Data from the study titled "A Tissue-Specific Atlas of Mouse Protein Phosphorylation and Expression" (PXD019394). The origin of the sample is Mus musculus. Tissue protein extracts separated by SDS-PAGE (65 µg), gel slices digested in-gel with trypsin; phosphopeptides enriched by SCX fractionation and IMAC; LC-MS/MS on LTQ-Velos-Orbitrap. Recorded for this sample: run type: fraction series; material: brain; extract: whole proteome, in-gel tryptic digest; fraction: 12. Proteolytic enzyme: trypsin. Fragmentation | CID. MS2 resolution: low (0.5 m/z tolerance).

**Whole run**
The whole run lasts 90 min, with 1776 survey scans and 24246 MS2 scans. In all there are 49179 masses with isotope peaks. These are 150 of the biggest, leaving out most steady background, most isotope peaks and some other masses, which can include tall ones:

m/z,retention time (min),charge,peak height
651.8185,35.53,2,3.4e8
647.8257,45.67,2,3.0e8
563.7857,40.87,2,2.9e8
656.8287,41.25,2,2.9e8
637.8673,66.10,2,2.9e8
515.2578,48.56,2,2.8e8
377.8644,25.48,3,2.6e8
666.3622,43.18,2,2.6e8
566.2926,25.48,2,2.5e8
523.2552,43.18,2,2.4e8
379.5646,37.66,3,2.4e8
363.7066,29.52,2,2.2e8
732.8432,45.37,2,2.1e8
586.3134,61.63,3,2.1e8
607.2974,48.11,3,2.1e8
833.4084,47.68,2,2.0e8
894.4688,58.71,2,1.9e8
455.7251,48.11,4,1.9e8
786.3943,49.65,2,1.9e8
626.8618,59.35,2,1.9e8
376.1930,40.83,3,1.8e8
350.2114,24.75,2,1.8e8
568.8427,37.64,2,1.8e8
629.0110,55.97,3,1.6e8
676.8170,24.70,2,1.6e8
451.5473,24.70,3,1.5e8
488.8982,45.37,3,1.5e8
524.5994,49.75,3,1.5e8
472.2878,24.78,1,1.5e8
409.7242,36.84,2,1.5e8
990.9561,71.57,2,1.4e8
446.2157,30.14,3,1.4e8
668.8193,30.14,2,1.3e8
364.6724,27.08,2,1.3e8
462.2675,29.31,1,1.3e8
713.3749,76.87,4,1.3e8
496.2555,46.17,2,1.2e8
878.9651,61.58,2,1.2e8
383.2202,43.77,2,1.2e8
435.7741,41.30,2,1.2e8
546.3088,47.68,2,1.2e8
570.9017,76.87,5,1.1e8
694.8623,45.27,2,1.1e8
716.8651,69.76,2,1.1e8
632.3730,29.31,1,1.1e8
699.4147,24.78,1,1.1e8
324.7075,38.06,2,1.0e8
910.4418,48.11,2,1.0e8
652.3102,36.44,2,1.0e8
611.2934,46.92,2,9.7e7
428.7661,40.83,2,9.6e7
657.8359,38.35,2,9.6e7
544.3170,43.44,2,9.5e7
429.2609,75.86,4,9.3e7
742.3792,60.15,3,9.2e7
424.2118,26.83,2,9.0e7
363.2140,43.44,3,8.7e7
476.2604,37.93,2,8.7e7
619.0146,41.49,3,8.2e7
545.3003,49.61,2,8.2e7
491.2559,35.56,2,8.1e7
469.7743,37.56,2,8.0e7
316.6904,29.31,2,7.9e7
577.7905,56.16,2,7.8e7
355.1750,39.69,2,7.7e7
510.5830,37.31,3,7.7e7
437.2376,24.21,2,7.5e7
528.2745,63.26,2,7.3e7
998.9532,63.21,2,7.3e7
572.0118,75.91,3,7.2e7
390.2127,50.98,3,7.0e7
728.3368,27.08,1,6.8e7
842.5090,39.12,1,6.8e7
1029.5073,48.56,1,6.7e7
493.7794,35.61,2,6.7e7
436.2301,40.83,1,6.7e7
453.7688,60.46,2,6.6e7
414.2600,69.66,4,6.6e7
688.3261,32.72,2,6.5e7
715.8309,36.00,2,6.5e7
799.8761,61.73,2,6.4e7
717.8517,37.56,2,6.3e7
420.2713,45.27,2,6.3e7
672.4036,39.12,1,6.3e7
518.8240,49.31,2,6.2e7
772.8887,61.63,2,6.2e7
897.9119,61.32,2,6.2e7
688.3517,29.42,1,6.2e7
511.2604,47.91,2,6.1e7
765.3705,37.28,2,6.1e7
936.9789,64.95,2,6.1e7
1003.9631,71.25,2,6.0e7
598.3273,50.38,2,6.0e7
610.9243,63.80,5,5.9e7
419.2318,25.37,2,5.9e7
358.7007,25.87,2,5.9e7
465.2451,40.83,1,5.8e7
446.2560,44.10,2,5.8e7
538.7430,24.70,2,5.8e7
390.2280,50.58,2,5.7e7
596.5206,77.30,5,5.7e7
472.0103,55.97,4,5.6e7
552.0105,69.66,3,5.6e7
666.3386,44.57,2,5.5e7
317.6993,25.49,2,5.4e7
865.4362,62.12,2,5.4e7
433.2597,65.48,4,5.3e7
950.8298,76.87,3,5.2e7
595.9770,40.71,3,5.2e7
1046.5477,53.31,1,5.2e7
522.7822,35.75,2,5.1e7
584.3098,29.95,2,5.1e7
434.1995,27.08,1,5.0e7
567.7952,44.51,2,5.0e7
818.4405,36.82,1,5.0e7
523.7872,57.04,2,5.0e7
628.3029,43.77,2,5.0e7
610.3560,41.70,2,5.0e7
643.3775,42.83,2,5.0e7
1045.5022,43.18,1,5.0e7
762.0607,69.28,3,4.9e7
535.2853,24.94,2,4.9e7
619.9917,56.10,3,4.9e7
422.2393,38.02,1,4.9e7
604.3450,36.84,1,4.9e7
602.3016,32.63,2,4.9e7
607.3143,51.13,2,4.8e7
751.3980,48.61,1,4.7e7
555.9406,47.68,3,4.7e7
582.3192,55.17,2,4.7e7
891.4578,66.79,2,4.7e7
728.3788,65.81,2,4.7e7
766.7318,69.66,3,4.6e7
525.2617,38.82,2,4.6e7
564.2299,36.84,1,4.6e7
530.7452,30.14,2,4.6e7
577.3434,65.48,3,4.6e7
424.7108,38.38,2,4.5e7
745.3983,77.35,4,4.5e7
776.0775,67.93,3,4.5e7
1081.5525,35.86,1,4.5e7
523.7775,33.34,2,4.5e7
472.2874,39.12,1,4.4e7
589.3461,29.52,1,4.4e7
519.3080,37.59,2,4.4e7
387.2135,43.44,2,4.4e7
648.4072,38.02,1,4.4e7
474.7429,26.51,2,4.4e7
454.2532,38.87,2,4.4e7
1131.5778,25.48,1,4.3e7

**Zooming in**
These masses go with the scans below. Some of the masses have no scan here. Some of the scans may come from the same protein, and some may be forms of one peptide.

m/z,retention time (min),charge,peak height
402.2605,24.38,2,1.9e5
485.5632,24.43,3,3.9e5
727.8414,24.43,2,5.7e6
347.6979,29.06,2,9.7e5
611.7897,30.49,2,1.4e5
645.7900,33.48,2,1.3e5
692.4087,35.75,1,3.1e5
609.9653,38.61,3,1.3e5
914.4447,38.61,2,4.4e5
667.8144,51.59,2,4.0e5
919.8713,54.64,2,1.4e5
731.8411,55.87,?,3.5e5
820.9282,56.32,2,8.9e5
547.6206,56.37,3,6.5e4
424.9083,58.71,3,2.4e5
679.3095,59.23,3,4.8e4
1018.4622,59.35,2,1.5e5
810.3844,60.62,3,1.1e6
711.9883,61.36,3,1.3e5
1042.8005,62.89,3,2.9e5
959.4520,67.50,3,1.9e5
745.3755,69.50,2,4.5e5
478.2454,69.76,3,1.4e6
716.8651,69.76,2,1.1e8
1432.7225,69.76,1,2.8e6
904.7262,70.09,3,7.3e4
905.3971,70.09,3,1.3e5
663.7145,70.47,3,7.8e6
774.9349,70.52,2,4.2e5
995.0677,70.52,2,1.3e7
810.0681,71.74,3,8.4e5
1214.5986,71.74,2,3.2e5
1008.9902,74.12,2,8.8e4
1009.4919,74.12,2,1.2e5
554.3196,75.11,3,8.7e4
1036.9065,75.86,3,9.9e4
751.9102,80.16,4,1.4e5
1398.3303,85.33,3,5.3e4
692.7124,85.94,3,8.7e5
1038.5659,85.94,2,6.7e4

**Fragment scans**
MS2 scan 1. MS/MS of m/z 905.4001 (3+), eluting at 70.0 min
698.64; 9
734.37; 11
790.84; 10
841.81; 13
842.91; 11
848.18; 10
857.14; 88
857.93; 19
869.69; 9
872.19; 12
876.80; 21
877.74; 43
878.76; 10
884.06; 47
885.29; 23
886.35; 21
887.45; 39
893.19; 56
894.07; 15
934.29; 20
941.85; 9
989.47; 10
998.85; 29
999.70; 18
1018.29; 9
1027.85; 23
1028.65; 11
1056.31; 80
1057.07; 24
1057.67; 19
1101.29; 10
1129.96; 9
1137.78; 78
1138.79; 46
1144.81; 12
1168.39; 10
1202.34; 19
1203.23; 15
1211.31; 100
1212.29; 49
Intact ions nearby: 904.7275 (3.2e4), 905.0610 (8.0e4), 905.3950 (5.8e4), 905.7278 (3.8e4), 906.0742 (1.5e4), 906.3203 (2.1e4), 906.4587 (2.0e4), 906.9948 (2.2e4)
Fragment annotation: y13^2 790.84, y14^2 848.18, y21^3 or b15-18^2 857.14, y15^2 876.80, y16^2 934.29, y17^2 998.85, b9 1018.29, y18^2 1056.31, y19^2 1137.78, y20^2 1211.31
Possible sequences: {"GSM[+15.9949]FYDEDGDLAHEFYEETIVTK isolated at M+2": "fair, 65%"}
Source protein: Tumor suppressor candidate 2 (Tusc2, Q9WVF8), if the peptide is right

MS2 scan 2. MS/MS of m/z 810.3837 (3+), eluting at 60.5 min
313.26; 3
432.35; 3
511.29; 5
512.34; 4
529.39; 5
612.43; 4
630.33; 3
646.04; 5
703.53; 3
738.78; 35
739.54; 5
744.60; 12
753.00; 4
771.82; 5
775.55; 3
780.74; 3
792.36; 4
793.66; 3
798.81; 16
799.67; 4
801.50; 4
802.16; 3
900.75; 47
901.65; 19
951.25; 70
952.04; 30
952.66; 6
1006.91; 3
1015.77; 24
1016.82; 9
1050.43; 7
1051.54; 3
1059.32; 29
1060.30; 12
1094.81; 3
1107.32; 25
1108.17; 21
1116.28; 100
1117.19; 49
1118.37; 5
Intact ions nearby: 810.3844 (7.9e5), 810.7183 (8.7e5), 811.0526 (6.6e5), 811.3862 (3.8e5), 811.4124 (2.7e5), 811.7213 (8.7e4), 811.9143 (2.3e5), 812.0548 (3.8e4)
Fragment annotation: b3 313.26, b5-18 511.29, b5 529.39, b6-18 612.43, b6 630.33, y10^2 646.04, y19^3 or y12-17^2 744.60, y12^2 753.00, y15^2 900.75, y16^2 951.25, y17^2 1015.77, y18^2 1059.32, y19-18^2 or y19-17^2 1107.32, y19^2 1116.28
Possible sequences: {"VVNSETPVVVDFHAQWC[+57.0215]GPC[+57.0215]K": "firm, 99%"}
Source protein: Thioredoxin, mitochondrial (Txn2, P97493)

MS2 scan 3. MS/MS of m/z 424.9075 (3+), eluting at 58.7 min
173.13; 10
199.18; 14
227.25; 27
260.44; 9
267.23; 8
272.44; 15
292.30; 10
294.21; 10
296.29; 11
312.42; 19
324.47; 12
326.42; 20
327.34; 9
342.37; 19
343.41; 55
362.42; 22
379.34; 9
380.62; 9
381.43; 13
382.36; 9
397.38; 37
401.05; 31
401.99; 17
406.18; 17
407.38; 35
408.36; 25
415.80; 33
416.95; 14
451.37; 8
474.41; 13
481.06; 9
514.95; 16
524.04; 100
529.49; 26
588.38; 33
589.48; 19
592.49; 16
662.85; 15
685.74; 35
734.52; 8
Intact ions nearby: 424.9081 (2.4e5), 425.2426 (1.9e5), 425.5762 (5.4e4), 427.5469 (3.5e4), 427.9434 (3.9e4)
Fragment annotation: b2 227.25, y2 260.44, b3 326.42, b7^2 343.41, b8^2 401.05, y9^2 474.41, y10^2 524.04, y5 588.38
Possible sequences: {"ILVSNGTDVNLK": "tentative, 60%"}
Source protein: Fibronectin type 3 and ankyrin repeat domains 1 protein (Fank1, Q9DAM9), if the peptide is right

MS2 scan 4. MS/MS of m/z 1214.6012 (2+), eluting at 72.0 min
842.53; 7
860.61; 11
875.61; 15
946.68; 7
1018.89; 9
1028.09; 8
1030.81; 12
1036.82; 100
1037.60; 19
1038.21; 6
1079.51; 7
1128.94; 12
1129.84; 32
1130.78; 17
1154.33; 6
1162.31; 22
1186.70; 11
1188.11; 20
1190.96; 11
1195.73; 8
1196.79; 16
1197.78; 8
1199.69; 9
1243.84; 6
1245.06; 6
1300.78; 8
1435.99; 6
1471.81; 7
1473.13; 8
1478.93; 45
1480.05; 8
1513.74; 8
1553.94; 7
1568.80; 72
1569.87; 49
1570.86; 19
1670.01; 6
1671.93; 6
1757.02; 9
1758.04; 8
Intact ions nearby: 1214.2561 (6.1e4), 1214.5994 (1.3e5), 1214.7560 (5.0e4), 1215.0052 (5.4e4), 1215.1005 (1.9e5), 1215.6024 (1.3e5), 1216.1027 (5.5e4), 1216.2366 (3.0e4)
Fragment annotation: b8-18 842.53, b8 860.61, y8 875.61, y9 946.68, y22^2 1036.82, y23^2 1129.84, y12 1243.84, y13 1300.78, y16 1471.81, b17 1553.94, y17 1568.80, y17 13C 1569.87, y18 1670.01, y19 1757.02, y19 13C 1758.04
Possible sequences: {"GLWPFASTPGGGGPEAAGSEQSLVR": "good, 90%"}
Source protein: Tumor suppressor candidate 2 (Tusc2, Q9WVF8)

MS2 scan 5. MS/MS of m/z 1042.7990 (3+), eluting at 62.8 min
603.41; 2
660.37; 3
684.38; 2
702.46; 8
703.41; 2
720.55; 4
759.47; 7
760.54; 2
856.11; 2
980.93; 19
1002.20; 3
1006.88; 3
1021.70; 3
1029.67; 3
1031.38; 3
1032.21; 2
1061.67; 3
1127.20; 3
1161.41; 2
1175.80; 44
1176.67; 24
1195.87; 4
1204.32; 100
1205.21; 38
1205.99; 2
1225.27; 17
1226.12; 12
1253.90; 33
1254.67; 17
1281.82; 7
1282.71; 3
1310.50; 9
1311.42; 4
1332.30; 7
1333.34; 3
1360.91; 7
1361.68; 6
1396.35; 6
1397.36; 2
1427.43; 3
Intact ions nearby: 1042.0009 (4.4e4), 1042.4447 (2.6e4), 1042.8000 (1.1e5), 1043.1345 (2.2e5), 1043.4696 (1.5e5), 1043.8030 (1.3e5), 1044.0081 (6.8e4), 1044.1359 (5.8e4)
Fragment annotation: none made
Possible sequences: not identified

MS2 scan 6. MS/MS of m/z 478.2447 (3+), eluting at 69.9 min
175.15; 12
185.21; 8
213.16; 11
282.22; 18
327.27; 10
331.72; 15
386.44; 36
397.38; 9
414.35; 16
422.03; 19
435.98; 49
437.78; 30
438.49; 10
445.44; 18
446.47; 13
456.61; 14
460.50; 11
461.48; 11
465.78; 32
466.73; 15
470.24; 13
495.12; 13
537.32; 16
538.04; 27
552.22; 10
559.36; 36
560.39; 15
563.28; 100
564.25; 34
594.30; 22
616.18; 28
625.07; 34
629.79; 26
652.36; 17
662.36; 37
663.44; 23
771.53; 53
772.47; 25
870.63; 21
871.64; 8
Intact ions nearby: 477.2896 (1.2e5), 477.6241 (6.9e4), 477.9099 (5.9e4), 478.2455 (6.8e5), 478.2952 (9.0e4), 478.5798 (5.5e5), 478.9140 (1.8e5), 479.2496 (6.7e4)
Fragment annotation: y1 175.15, b2 185.21, y4^2 282.22, y5^2 331.72, b7^2 386.44, b8^2 435.98, y7^2 437.78, b4 445.44, y8^2 495.12, b5 559.36, b5 13C 560.39, y4 563.28, y4 13C 564.25, y10^2 625.07, b11^2 629.79, y5 662.36, b7 771.53, b7 13C 772.47, b8 870.63, b8 13C 871.64
Possible sequences: {"LALFNPDVSWDR": "firm, 99%"}
Source protein: Cytochrome c oxidase subunit NDUFA4 (Ndufa4, Q62425)

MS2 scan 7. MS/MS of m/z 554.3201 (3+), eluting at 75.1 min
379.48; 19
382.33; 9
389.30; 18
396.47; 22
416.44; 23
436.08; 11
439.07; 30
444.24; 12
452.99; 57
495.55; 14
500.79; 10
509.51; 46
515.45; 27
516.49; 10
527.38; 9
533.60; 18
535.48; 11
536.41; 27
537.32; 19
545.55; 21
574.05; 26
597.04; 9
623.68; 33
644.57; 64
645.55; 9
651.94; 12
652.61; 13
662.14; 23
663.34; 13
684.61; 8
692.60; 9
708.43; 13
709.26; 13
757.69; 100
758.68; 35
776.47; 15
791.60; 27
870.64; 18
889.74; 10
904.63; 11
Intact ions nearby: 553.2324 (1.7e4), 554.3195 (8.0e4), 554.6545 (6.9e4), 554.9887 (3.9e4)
Fragment annotation: y7^2 379.48, b6^2 396.47, y4 416.44, y8^2 436.08, b7^2 452.99, y9^2 or b8^2 509.51, y5 515.45, b10^2 623.68, y6 644.57, y6 13C 645.55, b11^2 651.94, y7 757.69, y7 13C 758.68, b6 791.60, y8 870.64, b7 904.63
Possible sequences: {"KNIC[+57.0215]QFLLEVGIVK": "firm, 99%"}
Source protein: Eukaryotic translation initiation factor 1b (Eif1b, Q9CXU9)

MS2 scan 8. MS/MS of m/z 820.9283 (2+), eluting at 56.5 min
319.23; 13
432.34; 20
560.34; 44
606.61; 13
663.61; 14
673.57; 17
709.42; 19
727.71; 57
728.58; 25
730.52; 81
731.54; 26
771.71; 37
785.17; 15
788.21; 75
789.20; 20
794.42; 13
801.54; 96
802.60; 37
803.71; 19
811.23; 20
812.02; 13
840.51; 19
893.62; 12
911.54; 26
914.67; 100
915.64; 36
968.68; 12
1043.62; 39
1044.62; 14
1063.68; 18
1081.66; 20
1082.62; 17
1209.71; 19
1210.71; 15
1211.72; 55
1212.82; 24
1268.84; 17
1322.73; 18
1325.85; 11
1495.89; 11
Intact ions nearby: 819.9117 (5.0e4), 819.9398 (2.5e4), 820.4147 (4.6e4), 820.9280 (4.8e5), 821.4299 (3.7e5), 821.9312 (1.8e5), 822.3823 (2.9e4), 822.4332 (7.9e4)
Fragment annotation: y3 319.23, y4 432.34, y5 560.34, y12^2 606.61, y14^2 663.61, y6 673.57, b8-18 709.42, y7 730.52, y7 13C 731.54, y16^2 771.71, y8 801.54, y8 13C 802.60, b9 840.51, b10-18 893.62, b10 911.54, y9 914.67, y9 13C 915.64, b11 968.68, y10 1043.62, y10 13C 1044.62, b12-18 1063.68, b12 1081.66, b12 13C 1082.62, b13 1209.71, b13 13C 1210.71, y12 1211.72, y12 13C 1212.82, y13 1268.84, b14 1322.73, y14 1325.85
Possible sequences: {"VSEGGPAEIAGLQIGDK": "firm, 99%"}
Source protein: Tax1-binding protein 3 (Tax1bp3, Q9DBG9)

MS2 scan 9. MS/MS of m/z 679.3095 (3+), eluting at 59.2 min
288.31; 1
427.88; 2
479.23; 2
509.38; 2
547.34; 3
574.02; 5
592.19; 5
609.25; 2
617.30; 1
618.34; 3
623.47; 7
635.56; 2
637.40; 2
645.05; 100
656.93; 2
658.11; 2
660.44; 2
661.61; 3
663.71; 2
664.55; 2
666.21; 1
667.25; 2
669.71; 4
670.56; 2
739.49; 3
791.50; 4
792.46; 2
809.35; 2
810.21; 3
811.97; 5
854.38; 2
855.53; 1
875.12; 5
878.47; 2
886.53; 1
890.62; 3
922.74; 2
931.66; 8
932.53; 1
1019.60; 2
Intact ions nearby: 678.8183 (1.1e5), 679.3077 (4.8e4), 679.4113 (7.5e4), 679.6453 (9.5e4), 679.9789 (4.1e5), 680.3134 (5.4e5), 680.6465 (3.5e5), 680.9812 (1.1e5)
Fragment annotation: y4 547.34, b10^2 574.02, y9^2 592.19, b11^2 623.47, y6 791.50, y6 13C 792.46, b14^2 809.35, b8 854.38, b8 13C 855.53, b15^2 875.12, y7 890.62, b16^2 931.66
Possible sequences: {"GHC[+57.0215]VTGEIYEVDEQMLR": "firm, 99%"}
Source protein: Gamma-glutamylaminecyclotransferase (Ggact, Q923B0)

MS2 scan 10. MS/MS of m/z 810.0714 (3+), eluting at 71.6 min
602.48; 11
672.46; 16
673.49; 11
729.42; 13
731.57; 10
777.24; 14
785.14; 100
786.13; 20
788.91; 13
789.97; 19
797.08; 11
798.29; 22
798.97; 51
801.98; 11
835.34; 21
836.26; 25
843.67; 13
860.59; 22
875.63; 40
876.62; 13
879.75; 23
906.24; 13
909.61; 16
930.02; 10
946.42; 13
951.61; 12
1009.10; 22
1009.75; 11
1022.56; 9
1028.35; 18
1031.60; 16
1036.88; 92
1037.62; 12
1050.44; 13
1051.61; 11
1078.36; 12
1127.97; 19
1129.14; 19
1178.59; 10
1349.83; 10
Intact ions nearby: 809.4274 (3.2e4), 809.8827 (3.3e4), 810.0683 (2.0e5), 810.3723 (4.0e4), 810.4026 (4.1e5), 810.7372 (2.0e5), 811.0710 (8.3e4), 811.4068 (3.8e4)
Same neutral mass as scan 4, in a different charge state and at about the same time. Shared peaks include scan 4's b8, y8, y9 and y22^2.
Fragment annotation: y5 602.48, b6 672.46, y6 731.57, y17^2 785.14, b18-18^2 797.08, b8 860.59, y8 875.63, y8 13C 876.62, y9 946.42, y22^2 1036.88, b23^2 1078.36, b24^2 1127.97
Possible sequences: {"GLWPFASTPGGGGPEAAGSEQSLVR": "good, 90%"}
Source protein: Tumor suppressor candidate 2 (Tusc2, Q9WVF8)

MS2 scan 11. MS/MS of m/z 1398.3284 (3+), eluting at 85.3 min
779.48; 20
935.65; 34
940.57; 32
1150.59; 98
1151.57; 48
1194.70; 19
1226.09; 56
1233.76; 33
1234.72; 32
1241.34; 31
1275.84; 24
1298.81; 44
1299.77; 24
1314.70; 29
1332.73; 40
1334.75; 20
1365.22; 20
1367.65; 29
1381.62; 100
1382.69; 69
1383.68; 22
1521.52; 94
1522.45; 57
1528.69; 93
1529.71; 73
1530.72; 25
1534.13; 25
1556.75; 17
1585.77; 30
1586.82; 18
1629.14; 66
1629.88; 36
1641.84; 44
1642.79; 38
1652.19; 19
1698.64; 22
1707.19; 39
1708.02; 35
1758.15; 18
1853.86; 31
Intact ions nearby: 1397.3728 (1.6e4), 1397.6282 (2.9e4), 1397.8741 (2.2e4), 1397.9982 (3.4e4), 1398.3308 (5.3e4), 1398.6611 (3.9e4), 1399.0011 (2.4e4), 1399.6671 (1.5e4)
Fragment annotation: b7 779.48, b9 935.65, y8 940.57, b12 1150.59, b12 13C 1151.57, y21^2 1194.70, b25^2 1332.73, b14 1334.75, y24^2 1365.22, y13 1381.62, y13 13C 1382.69, y27^2 1521.52, y14 1528.69, y14 13C 1529.71, y29^2 1585.77, y30^2 1629.14, y15 1641.84, y15 13C 1642.79, y32^2 1707.19, y35^2 1853.86
Possible sequences: {"LQEDPPVGVSGAPSENNIM[+15.9949]QWN[+0.9840]AVIFGPEGTPFEDGTFK isolated at M+1": "tentative, 40%", "LQEDPPVGVSGAPSENN[+0.9840]IM[+15.9949]QWNAVIFGPEGTPFEDGTFK isolated at M+1": "speculative, 20%", "LQEDPPVGVSGAPSENNIM[+15.9949]Q[+0.9840]WNAVIFGPEGTPFEDGTFK isolated at M+1": "speculative, 15%", "LQEDPPVGVSGAPSEN[+0.9840]NIM[+15.9949]QWNAVIFGPEGTPFEDGTFK isolated at M+1": "speculative, 15%"}
Source protein: Ubiquitin-conjugating enzyme E2 B (Ube2b, P63147)

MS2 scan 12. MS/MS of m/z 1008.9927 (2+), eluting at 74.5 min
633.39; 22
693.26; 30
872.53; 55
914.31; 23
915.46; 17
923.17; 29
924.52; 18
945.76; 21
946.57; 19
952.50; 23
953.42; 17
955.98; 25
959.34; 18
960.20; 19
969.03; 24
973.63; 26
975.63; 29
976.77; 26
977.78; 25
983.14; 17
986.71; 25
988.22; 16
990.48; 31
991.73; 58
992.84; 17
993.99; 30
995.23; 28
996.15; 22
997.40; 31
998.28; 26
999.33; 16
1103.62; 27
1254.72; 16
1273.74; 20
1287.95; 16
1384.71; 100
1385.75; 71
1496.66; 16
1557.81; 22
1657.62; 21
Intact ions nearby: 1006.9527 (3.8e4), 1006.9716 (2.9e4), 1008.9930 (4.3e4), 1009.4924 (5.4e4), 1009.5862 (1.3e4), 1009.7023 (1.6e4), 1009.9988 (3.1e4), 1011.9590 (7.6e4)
Fragment annotation: b5 633.39, b8 914.31, b8 13C 915.46, y16^2 952.50, y9 1103.62, y12 1384.71, y12 13C 1385.75, b13 1496.66
Possible sequences: {"IPDFC[+57.0215]PPSPEQIDQFVK": "good, 90%"}
Source protein: Dual specificity protein phosphatase 23 (Dusp23, Q6NT99)

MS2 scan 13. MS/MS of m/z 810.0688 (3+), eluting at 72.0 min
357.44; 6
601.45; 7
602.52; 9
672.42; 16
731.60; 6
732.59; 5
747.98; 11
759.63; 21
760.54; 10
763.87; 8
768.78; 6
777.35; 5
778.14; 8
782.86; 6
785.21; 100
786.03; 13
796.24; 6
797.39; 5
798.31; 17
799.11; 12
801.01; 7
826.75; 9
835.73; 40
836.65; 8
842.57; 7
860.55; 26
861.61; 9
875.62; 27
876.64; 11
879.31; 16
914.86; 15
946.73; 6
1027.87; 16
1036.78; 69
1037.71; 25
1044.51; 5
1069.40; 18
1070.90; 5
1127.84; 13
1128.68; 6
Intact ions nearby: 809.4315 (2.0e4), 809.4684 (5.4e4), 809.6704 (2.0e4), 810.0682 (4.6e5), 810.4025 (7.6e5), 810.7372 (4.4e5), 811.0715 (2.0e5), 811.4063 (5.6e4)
The same neutral mass as scan 4, in a different charge state and at about the same time. Shared peaks include scan 4's b8, y8, y9 and y22^2.
Fragment annotation: b3 357.44, b5 601.45, y5 602.52, b6 672.42, y6 731.60, b7 759.63, b7 13C 760.54, y17^2 785.21, y18-18^2 826.75, y18^2 835.73, b8-18 842.57, b8 860.55, b8 13C 861.61, y8 875.62, y8 13C 876.64, y19^2 879.31, y20^2 914.86, y9 946.73, y22-18^2 1027.87, y22^2 1036.78, b23-18^2 1069.40, b24^2 1127.84
Possible sequences: {"GLWPFASTPGGGGPEAAGSEQSLVR": "good, 90%"}
Source protein: Tumor suppressor candidate 2 (Tusc2, Q9WVF8)

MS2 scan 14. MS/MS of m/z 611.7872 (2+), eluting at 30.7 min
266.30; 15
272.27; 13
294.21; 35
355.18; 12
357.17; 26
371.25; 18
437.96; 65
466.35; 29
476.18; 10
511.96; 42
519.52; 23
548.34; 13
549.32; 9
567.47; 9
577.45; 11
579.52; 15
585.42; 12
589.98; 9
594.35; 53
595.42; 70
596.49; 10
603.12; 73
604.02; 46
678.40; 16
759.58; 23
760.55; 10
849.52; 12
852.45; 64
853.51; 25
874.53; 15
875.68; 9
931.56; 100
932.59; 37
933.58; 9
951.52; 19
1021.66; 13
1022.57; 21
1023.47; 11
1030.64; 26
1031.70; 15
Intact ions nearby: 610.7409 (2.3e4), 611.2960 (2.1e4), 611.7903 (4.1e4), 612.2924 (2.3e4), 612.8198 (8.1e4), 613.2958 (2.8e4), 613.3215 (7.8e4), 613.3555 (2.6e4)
Fragment annotation: b3 272.27, b4 371.25, y9^2 511.96, y5 549.32, p-18^2 603.12, y6 678.40, y7 852.45, y7 13C 853.51, y8 951.52, y9 1022.57, y9 13C 1023.47
Possible sequences: {"SLAVC[+71.0371]EESSAR": "good, 90%"}
Source protein: cAMP-regulated phosphoprotein 21 (Arpp21, Q9DCB4)

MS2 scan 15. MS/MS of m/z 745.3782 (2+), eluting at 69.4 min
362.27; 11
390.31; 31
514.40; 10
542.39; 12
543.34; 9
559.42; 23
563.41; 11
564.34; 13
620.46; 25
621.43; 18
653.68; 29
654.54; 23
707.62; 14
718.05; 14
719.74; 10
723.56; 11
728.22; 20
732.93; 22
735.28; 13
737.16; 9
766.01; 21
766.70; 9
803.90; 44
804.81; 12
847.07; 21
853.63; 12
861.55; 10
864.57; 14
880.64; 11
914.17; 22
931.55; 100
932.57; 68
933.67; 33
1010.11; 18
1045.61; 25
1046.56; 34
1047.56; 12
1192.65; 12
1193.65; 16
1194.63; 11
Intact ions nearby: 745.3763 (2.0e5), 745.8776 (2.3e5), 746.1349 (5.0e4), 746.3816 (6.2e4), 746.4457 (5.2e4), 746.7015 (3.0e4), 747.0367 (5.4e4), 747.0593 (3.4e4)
Compared with scan 6, the neutral mass is about 57.03 Da heavier. Recurring here: that scan's b5. Shifted by that mass, divided by the ion's charge: scan 6's y4 to 620.46, y10^2 to 653.68.
Fragment annotation: b5-17 542.39, b5 559.42, y4 620.46, y10^2 653.68, b8-17 853.63, y7 931.55, y7 13C 932.57, y8 1045.61, y9 1192.65
Possible sequences: {"LALFNPDVSWD[+57.0215]R": "fair, 65%", "LALFNPD[+57.0215]VSWDR": "speculative, 5%"}
Same sequence; the site is what is uncertain.
Source protein: Cytochrome c oxidase subunit NDUFA4 (Ndufa4, Q62425), if the peptide is right

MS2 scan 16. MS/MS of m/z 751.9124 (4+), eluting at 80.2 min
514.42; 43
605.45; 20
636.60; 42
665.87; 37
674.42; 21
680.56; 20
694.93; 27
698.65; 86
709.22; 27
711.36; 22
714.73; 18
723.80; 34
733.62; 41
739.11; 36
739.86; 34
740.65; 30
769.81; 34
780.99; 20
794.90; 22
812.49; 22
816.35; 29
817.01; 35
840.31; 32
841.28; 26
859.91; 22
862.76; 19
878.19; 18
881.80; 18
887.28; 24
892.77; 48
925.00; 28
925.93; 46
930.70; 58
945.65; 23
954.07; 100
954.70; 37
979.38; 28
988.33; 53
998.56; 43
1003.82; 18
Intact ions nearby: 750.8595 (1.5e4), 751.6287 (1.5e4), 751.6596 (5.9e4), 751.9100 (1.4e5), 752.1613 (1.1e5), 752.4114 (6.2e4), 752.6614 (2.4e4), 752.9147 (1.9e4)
Fragment annotation: none made
Possible sequences: no reliable match

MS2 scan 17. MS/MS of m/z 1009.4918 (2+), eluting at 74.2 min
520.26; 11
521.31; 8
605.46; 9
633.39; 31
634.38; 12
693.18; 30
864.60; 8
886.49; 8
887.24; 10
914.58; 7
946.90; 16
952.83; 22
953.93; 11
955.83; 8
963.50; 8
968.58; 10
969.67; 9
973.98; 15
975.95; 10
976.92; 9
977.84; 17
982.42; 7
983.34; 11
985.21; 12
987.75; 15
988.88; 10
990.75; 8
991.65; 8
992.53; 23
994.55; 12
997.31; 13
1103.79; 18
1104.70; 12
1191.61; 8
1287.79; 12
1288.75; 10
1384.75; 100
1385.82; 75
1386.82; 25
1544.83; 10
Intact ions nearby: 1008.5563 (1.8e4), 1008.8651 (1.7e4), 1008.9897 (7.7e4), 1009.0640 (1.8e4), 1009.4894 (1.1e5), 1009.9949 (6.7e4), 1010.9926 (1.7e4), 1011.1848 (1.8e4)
Fragment annotation: a5 605.46, b5 633.39, b5 13C 634.38, y12^2 693.18, a8 886.49, b8 914.58, y16^2 952.83, y9 1103.79, y9 13C 1104.70, y11 1287.79, y11 13C 1288.75, y12 1384.75, y12 13C 1385.82, y13 1544.83
Possible sequences: {"IPDFC[+57.0215]PPSPEQIDQFVK isolated at M+1": "good, 90%"}
Source protein: Dual specificity protein phosphatase 23 (Dusp23, Q6NT99)

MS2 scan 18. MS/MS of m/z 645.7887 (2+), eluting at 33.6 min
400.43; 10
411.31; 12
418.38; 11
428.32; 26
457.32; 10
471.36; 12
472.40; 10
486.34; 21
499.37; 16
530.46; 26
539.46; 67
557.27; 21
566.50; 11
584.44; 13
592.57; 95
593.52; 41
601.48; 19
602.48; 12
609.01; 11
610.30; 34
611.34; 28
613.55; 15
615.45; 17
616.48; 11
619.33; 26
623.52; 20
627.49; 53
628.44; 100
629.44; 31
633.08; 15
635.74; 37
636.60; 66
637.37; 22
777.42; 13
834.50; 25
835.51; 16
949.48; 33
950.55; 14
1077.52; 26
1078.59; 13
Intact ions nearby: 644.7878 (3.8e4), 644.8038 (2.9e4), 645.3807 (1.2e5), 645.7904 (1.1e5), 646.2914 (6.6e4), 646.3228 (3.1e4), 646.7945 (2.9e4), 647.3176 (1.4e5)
Fragment annotation: y3 418.38, b4 457.32, y9^2 539.46, p-18^2 636.60, y6 777.42, y7 834.50, y7 13C 835.51, y8 949.48, y8 13C 950.55, y9 1077.52, y9 13C 1078.59
Possible sequences: {"NVQDGPDFQDR": "firm, 99%"}
Source protein: Thioredoxin, mitochondrial (Txn2, P97493)

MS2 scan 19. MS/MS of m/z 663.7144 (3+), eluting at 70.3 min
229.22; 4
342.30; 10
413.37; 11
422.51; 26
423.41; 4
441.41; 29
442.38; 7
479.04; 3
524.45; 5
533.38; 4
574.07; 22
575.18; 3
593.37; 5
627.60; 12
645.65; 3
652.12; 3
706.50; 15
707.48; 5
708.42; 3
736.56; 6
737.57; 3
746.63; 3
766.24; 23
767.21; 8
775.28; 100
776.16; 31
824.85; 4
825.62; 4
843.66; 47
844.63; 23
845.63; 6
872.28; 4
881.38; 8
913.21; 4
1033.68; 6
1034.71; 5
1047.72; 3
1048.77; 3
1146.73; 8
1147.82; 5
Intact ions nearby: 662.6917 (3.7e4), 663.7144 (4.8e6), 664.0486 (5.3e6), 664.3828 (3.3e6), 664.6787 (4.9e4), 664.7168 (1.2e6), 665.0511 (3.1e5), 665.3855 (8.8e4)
Fragment annotation: b3 342.30, a4 413.37, y8^2 422.51, b4 441.41, b4 13C 442.38, y9^2 479.04, b11^2 574.07, y12^2 627.60, y6 645.65, b7 736.56, b7 13C 737.57, y7 746.63, y15-18^2 766.24, y15^2 775.28, y16^2 824.85, y8-18 825.62, y8 843.66, y8 13C 844.63, y17^2 881.38, b18-18^2 913.21, b10 1033.68, b11 1146.73, b11 13C 1147.82
Possible sequences: {"VELVPPTPAEIPTAIQSVK": "firm, 99%"}
Source protein: ATP synthase F(0) complex subunit g, mitochondrial (Atp5mg, Q9CPQ8)

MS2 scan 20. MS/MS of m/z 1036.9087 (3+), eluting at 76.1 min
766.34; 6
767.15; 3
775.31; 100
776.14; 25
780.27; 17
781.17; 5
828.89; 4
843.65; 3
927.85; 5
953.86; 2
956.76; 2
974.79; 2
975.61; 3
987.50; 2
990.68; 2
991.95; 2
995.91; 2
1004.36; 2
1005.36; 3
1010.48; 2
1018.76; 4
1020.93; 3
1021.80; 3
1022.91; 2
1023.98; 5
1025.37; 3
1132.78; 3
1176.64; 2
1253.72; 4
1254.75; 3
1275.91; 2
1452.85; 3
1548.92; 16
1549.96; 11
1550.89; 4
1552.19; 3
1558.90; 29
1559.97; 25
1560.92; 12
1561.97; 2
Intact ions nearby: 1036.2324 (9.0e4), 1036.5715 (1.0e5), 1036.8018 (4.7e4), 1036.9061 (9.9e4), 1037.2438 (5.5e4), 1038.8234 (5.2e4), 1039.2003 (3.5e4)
Fragment annotation: y15^2 775.31, b13^2 780.27, y8 843.65, y9 956.76, b8 990.68, b20^2 1132.78, y12 1253.72, y12 13C 1254.75, y15 1548.92, y15 13C 1549.96, b13 1558.90, b13 13C 1559.97
Possible sequences: {"LATFWHYAKVELVPPTPAEIPTAIQSVK isolated at M+2": "good, 90%"}
Source protein: ATP synthase F(0) complex subunit g, mitochondrial (Atp5mg, Q9CPQ8)

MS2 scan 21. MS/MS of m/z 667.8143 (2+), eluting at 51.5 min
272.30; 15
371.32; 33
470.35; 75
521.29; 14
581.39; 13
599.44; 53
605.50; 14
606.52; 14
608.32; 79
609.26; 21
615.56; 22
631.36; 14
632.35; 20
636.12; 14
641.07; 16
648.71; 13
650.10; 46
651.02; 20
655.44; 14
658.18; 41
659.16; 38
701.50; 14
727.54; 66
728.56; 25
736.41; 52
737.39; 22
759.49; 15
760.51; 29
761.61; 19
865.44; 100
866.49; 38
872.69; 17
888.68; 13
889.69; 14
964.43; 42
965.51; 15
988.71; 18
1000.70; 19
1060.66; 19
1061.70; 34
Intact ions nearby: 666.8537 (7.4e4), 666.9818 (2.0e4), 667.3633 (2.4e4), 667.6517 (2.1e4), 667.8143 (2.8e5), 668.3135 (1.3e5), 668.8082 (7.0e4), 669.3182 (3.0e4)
Fragment annotation: b4 371.32, b5 470.35, y4 521.29, b6-18 581.39, b6 599.44, y5 608.32, y5 13C 609.26, b7 727.54, b7 13C 728.56, y6 736.41, y6 13C 737.39, y7 865.44, y7 13C 866.49, y8 964.43, y8 13C 965.51, b9 1000.70
Possible sequences: {"VSAIVEQSWNDS": "firm, 99%"}
Source protein: Ubiquitin-conjugating enzyme E2 B (Ube2b, P63147)

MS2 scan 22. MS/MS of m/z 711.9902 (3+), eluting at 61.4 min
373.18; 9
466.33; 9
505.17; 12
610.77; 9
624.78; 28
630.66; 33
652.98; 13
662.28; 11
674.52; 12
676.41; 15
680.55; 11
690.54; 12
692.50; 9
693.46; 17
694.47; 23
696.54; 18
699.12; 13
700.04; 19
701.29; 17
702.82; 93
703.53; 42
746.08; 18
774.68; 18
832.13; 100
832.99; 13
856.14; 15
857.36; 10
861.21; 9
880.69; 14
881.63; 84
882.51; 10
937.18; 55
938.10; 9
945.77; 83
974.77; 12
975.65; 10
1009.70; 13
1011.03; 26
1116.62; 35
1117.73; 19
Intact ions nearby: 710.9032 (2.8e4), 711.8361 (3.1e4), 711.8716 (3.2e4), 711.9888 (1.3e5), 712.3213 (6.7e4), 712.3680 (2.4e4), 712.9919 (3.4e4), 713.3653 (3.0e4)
Fragment annotation: b3 373.18, y16^3 630.66, y11^2 652.98, y17^3 674.52, y12^2 or b13-18^2 746.08, y13^2 774.68, y14^2 832.13, y15^2 881.63, y16^2 945.77, y17^2 1011.03
Possible sequences: {"IMQVN[+0.9840]GWDMTMVTHDQAR": "tentative, 60%", "IMQVNGWDMTMVTHDQ[+0.9840]AR": "speculative, 25%"}
Same sequence; the site is what is uncertain.
Source protein: Tax1-binding protein 3 (Tax1bp3, Q9DBG9)

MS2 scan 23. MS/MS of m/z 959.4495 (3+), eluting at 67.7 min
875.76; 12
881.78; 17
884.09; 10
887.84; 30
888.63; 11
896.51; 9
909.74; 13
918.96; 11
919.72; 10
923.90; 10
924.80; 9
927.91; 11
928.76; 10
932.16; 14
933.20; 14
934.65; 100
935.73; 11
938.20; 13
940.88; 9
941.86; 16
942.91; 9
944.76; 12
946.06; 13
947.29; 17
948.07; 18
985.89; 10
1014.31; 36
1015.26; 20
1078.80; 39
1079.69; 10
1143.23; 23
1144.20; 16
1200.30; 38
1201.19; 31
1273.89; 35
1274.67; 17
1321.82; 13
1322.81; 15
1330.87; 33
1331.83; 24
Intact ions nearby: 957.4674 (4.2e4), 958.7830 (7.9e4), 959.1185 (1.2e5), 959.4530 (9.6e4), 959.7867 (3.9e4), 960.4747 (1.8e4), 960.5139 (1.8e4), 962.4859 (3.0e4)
Fragment annotation: none made
Possible sequences: no reliable match

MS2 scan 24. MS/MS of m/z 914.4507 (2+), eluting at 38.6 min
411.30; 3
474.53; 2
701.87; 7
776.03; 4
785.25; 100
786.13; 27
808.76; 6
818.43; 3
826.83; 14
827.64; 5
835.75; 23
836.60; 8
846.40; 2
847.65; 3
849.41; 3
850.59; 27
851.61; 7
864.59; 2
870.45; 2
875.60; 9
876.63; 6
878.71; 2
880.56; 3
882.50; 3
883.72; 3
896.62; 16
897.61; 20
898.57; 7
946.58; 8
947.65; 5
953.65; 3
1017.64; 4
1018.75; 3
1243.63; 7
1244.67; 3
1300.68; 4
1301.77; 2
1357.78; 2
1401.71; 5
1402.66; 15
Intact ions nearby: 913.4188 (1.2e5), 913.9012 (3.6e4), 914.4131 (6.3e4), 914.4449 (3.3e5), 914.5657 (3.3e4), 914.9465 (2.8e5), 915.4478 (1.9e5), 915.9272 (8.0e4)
Compared with scan 13, the neutral mass is about 600.30 Da lighter. Recurring here: that scan's y8, y9, y17^2 and y18^2.
Fragment annotation: y17^2 785.25, y7 818.43, y18^2 835.75, b11-18 864.59, y8 875.60, y8 13C 876.63, b11 882.50, y9 946.58, y9 13C 947.65, b12 953.65, y10 1017.64, y10 13C 1018.75, y12 1243.63, y12 13C 1244.67, y13 1300.68, y13 13C 1301.77, y14 1357.78
Possible sequences: {"ASTPGGGGPEAAGSEQSLVR": "firm, 99%"}
Source protein: Tumor suppressor candidate 2 (Tusc2, Q9WVF8)

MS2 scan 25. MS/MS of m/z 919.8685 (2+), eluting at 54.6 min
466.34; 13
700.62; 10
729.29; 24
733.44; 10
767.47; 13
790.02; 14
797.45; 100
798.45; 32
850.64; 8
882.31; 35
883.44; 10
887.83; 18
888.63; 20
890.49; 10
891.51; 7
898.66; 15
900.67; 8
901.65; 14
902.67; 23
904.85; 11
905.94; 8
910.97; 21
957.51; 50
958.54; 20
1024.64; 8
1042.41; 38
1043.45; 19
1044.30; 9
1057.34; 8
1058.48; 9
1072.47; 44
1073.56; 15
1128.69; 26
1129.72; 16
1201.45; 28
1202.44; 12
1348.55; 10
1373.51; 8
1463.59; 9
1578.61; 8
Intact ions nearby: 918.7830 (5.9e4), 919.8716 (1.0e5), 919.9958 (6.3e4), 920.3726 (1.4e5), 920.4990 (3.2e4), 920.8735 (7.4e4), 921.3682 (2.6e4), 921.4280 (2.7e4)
Fragment annotation: y3 466.34, b6 767.47, y12^2 790.02, y6 797.45, y6 13C 798.45, b7 882.31, b7 13C 883.44, p-18^2 910.97, y7 957.51, y7 13C 958.54, b8 1042.41, b8 13C 1043.45, y8 1072.47, y8 13C 1073.56, y9 1201.45, y9 13C 1202.44, y10 1348.55, b11 1373.51, y11 1463.59, y12 1578.61
Possible sequences: {"FLDDFEDC[+57.0215]PSM[+15.9949]YQR": "firm, 99%"}
Source protein: Gamma-glutamylaminecyclotransferase (Ggact, Q923B0)

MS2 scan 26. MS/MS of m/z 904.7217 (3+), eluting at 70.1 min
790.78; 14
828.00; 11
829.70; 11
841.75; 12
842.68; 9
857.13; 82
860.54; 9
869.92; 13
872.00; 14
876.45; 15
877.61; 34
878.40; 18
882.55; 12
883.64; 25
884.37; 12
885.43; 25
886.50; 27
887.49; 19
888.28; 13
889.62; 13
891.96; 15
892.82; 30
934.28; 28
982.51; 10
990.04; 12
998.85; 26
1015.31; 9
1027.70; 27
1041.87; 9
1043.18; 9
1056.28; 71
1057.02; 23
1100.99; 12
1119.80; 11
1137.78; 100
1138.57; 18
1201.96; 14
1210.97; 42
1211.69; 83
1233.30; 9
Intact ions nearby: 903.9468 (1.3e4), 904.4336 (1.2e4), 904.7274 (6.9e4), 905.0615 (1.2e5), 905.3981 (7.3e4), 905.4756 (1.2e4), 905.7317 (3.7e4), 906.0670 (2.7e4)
Fragment annotation: y21^3 or b15-18^2 857.13, y15^2 876.45, y16^2 934.28, y8 982.51, y18^2 1056.28, y19^2 1137.78, y20^2 1210.97, b21^2 1233.30
Possible sequences: {"GSM[+15.9949]FYDEDGDLAHEFYEETIVTK": "good, 90%"}
Source protein: Tumor suppressor candidate 2 (Tusc2, Q9WVF8)

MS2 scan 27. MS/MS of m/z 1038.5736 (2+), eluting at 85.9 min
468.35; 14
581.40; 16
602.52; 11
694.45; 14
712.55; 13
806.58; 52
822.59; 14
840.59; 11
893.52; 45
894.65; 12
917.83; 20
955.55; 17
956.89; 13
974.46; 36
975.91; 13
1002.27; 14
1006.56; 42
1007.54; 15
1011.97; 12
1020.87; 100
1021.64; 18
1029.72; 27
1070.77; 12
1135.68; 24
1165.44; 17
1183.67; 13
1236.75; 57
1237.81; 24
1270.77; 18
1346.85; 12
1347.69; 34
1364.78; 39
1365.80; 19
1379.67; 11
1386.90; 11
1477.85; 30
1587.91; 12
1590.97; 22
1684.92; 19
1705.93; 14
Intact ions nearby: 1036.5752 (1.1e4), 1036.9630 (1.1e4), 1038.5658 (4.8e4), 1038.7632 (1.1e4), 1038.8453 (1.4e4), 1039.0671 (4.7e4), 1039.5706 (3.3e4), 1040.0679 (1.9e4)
Fragment annotation: b4-18 468.35, b5-18 581.40, y5 602.52, b6-18 694.45, b6 712.55, y7 806.58, b7-18 822.59, b7 840.59, y8 893.52, y8 13C 894.65, y16^2 917.83, y17^2 974.46, y9 1006.56, y9 13C 1007.54, p-18^2 1029.72, b9 1070.77, y10 1135.68, b10 1183.67, y11 1236.75, y11 13C 1237.81, b11 1270.77, y12-18 1346.85, y12 1364.78, y12 13C 1365.80, y13 1477.85, b14 1587.91, y14 1590.97, b15-18 1684.92, y15 1705.93
Possible sequences: {"ELKDLLQTELSGFLDVQK": "good, 90%"}
Source protein: Protein S100-A1 (S100a1, P56565)

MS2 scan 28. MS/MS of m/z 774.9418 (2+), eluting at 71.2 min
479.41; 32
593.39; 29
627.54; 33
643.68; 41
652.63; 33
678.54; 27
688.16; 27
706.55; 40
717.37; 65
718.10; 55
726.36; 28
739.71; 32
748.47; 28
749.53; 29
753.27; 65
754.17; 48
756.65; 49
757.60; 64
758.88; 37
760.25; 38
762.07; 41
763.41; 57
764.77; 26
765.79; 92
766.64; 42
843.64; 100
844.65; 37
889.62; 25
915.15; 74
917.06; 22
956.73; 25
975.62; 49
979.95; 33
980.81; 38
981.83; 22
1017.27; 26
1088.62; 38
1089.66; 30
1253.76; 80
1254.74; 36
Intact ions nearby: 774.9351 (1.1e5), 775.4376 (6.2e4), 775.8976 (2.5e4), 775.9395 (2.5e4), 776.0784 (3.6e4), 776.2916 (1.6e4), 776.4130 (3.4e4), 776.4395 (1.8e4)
Against scan 19, the neutral mass is about 440.25 Da lighter. Recurring here: that scan's y8 and y12^2. Moved by the same mass: that scan's b10 to 593.39 (b6 here), b11 to 706.55 (b7 here).
Fragment annotation: b6 593.39, y12^2 627.54, b7 706.55, y14^2 726.36, p-18^2 765.79, y8 843.64, y8 13C 844.65, y9 956.73, b10 975.62, b11 1088.62, b11 13C 1089.66, y12 1253.76, y12 13C 1254.74
Possible sequences: {"PPTPAEIPTAIQSVK": "fair, 70%"}
Source protein: ATP synthase F(0) complex subunit g, mitochondrial (Atp5mg, Q9CPQ8), if the peptide is right

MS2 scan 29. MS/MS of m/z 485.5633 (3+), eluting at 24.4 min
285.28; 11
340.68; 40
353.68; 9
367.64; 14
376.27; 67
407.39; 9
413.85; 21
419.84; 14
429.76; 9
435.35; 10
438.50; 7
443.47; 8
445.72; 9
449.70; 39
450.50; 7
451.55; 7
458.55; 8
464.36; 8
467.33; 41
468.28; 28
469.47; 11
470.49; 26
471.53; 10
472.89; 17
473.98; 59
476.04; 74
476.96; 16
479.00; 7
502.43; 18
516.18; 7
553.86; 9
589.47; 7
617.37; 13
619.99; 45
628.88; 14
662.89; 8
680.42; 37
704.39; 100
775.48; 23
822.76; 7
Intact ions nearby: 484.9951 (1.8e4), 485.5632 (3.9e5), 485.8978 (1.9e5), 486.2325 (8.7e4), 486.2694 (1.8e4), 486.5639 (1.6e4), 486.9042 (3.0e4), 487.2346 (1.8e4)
Fragment annotation: b7^2 340.68, b8^2 376.27, b9^2 419.84, b5 438.50, y8-18^2 443.47, y4 502.43, y5 617.37, y12^2 628.88, b7 680.42, y6 704.39, y7 775.48
Possible sequences: {"TPPAANQASDPEEK": "firm, 99%"}
Source protein: Purkinje cell protein 4-like protein 1 (Pcp4l1, Q6W8Q3)

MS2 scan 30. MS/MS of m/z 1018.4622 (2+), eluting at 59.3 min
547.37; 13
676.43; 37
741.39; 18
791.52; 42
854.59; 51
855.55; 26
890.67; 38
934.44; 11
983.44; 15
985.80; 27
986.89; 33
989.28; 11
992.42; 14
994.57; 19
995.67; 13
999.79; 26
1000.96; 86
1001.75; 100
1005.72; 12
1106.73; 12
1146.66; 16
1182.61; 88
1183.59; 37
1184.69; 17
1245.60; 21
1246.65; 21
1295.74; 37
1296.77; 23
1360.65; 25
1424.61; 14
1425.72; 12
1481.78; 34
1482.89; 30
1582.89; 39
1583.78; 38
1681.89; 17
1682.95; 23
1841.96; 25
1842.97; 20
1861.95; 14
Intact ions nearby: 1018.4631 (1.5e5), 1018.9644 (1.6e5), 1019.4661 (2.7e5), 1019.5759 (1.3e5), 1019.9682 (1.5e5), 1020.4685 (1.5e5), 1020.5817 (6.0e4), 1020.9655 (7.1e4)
The same neutral mass as scan 9, at another charge and at about the same time. Recurring here: that scan's b8, y4, y6 and y7.
Fragment annotation: y4 547.37, y5 676.43, b7 741.39, y6 791.52, b8 854.59, b8 13C 855.55, y7 890.67, b10 1146.66, y9 1182.61, y9 13C 1183.59, b11 1245.60, y10 1295.74, y10 13C 1296.77, b12 1360.65, y12 1481.78, y12 13C 1482.89, y13 1582.89, y13 13C 1583.78, y14 1681.89, y14 13C 1682.95, y15 1841.96, y15 13C 1842.97, b16 1861.95
Possible sequences: {"GHC[+57.0215]VTGEIYEVDEQMLR": "firm, 99%"}
Source protein: Gamma-glutamylaminecyclotransferase (Ggact, Q923B0)

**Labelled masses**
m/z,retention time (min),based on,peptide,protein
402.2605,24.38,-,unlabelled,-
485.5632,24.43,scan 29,TPPAANQASDPEEK,Pcp4l1
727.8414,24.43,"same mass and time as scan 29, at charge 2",TPPAANQASDPEEK,Pcp4l1
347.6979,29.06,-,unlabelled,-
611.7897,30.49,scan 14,SLAVC[+71.0371]EESSAR,Arpp21
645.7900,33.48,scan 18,NVQDGPDFQDR,Txn2
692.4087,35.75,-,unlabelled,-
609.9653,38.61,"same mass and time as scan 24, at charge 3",ASTPGGGGPEAAGSEQSLVR,Tusc2
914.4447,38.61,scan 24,ASTPGGGGPEAAGSEQSLVR,Tusc2
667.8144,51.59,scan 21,VSAIVEQSWNDS,Ube2b
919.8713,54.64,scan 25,FLDDFEDC[+57.0215]PSM[+15.9949]YQR,Ggact
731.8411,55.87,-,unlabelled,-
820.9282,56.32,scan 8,VSEGGPAEIAGLQIGDK,Tax1bp3
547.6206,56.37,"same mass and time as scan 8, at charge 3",VSEGGPAEIAGLQIGDK,Tax1bp3
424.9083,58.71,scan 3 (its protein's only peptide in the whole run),ILVSNGTDVNLK (uncertain),"Fank1, if the peptide is right (rests on one peptide)"
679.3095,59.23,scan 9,GHC[+57.0215]VTGEIYEVDEQMLR,Ggact
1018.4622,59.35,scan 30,GHC[+57.0215]VTGEIYEVDEQMLR,Ggact
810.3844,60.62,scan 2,VVNSETPVVVDFHAQWC[+57.0215]GPC[+57.0215]K,Txn2
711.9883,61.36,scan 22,IMQVN[+0.9840]GWDMTMVTHDQAR (site uncertain),Tax1bp3
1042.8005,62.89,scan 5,unlabelled,-
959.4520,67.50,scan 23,unlabelled,-
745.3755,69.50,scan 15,LALFNPDVSWD[+57.0215]R (uncertain),"Ndufa4, if the peptide is right"
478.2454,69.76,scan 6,LALFNPDVSWDR,Ndufa4
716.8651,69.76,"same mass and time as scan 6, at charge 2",LALFNPDVSWDR,Ndufa4
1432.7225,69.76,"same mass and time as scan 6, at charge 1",LALFNPDVSWDR,Ndufa4
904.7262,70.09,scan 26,GSM[+15.9949]FYDEDGDLAHEFYEETIVTK,Tusc2
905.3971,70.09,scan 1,GSM[+15.9949]FYDEDGDLAHEFYEETIVTK isolated at M+2 (uncertain),"Tusc2, if the peptide is right"
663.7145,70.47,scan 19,VELVPPTPAEIPTAIQSVK,Atp5mg
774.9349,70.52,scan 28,PPTPAEIPTAIQSVK (uncertain),"Atp5mg, if the peptide is right"
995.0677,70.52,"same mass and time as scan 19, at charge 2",VELVPPTPAEIPTAIQSVK,Atp5mg
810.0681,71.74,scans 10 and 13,GLWPFASTPGGGGPEAAGSEQSLVR,Tusc2
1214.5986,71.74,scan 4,GLWPFASTPGGGGPEAAGSEQSLVR,Tusc2
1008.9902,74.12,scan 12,IPDFC[+57.0215]PPSPEQIDQFVK,Dusp23
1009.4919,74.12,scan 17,IPDFC[+57.0215]PPSPEQIDQFVK isolated at M+1,Dusp23
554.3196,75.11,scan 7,KNIC[+57.0215]QFLLEVGIVK,Eif1b
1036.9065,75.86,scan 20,LATFWHYAKVELVPPTPAEIPTAIQSVK isolated at M+2,Atp5mg
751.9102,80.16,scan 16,unlabelled,-
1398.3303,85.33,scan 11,LQEDPPVGVSGAPSENNIM[+15.9949]QWN[+0.9840]AVIFGPEGTPFEDGTFK isolated at M+1 (uncertain),Ube2b
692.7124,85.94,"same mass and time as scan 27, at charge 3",ELKDLLQTELSGFLDVQK,S100a1
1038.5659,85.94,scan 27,ELKDLLQTELSGFLDVQK,S100a1

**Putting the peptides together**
- Scans 2 and 18: 2 peptides of Thioredoxin, mitochondrial (Txn2, P97493). These scans cover residues 63-94 of its 166 residues.
- Scans 4, 10, 13, 24 and 26: 3 peptides of Tumor suppressor candidate 2 (Tusc2, Q9WVF8). These scans cover residues 10-34 and 49-71 of its 110 residues. Scan 1 may belong here too.
- Scans 8 and 22: 2 peptides of Tax1-binding protein 3 (Tax1bp3, Q9DBG9). These scans cover residues 60-94 of its 124 residues.
- Scans 9, 25 and 30: 2 peptides of Gamma-glutamylaminecyclotransferase (Ggact, Q923B0). These scans cover residues 60-90 of its 149 residues.
- Scans 11 and 21: 2 peptides of Ubiquitin-conjugating enzyme E2 B (Ube2b, P63147). These scans cover residues 16-54 and 141-152 of its 152 residues.
- Scans 19 and 20: 2 peptides of ATP synthase F(0) complex subunit g, mitochondrial (Atp5mg, Q9CPQ8). These scans cover residues 27-54 of its 103 residues. Scan 28 may belong here too.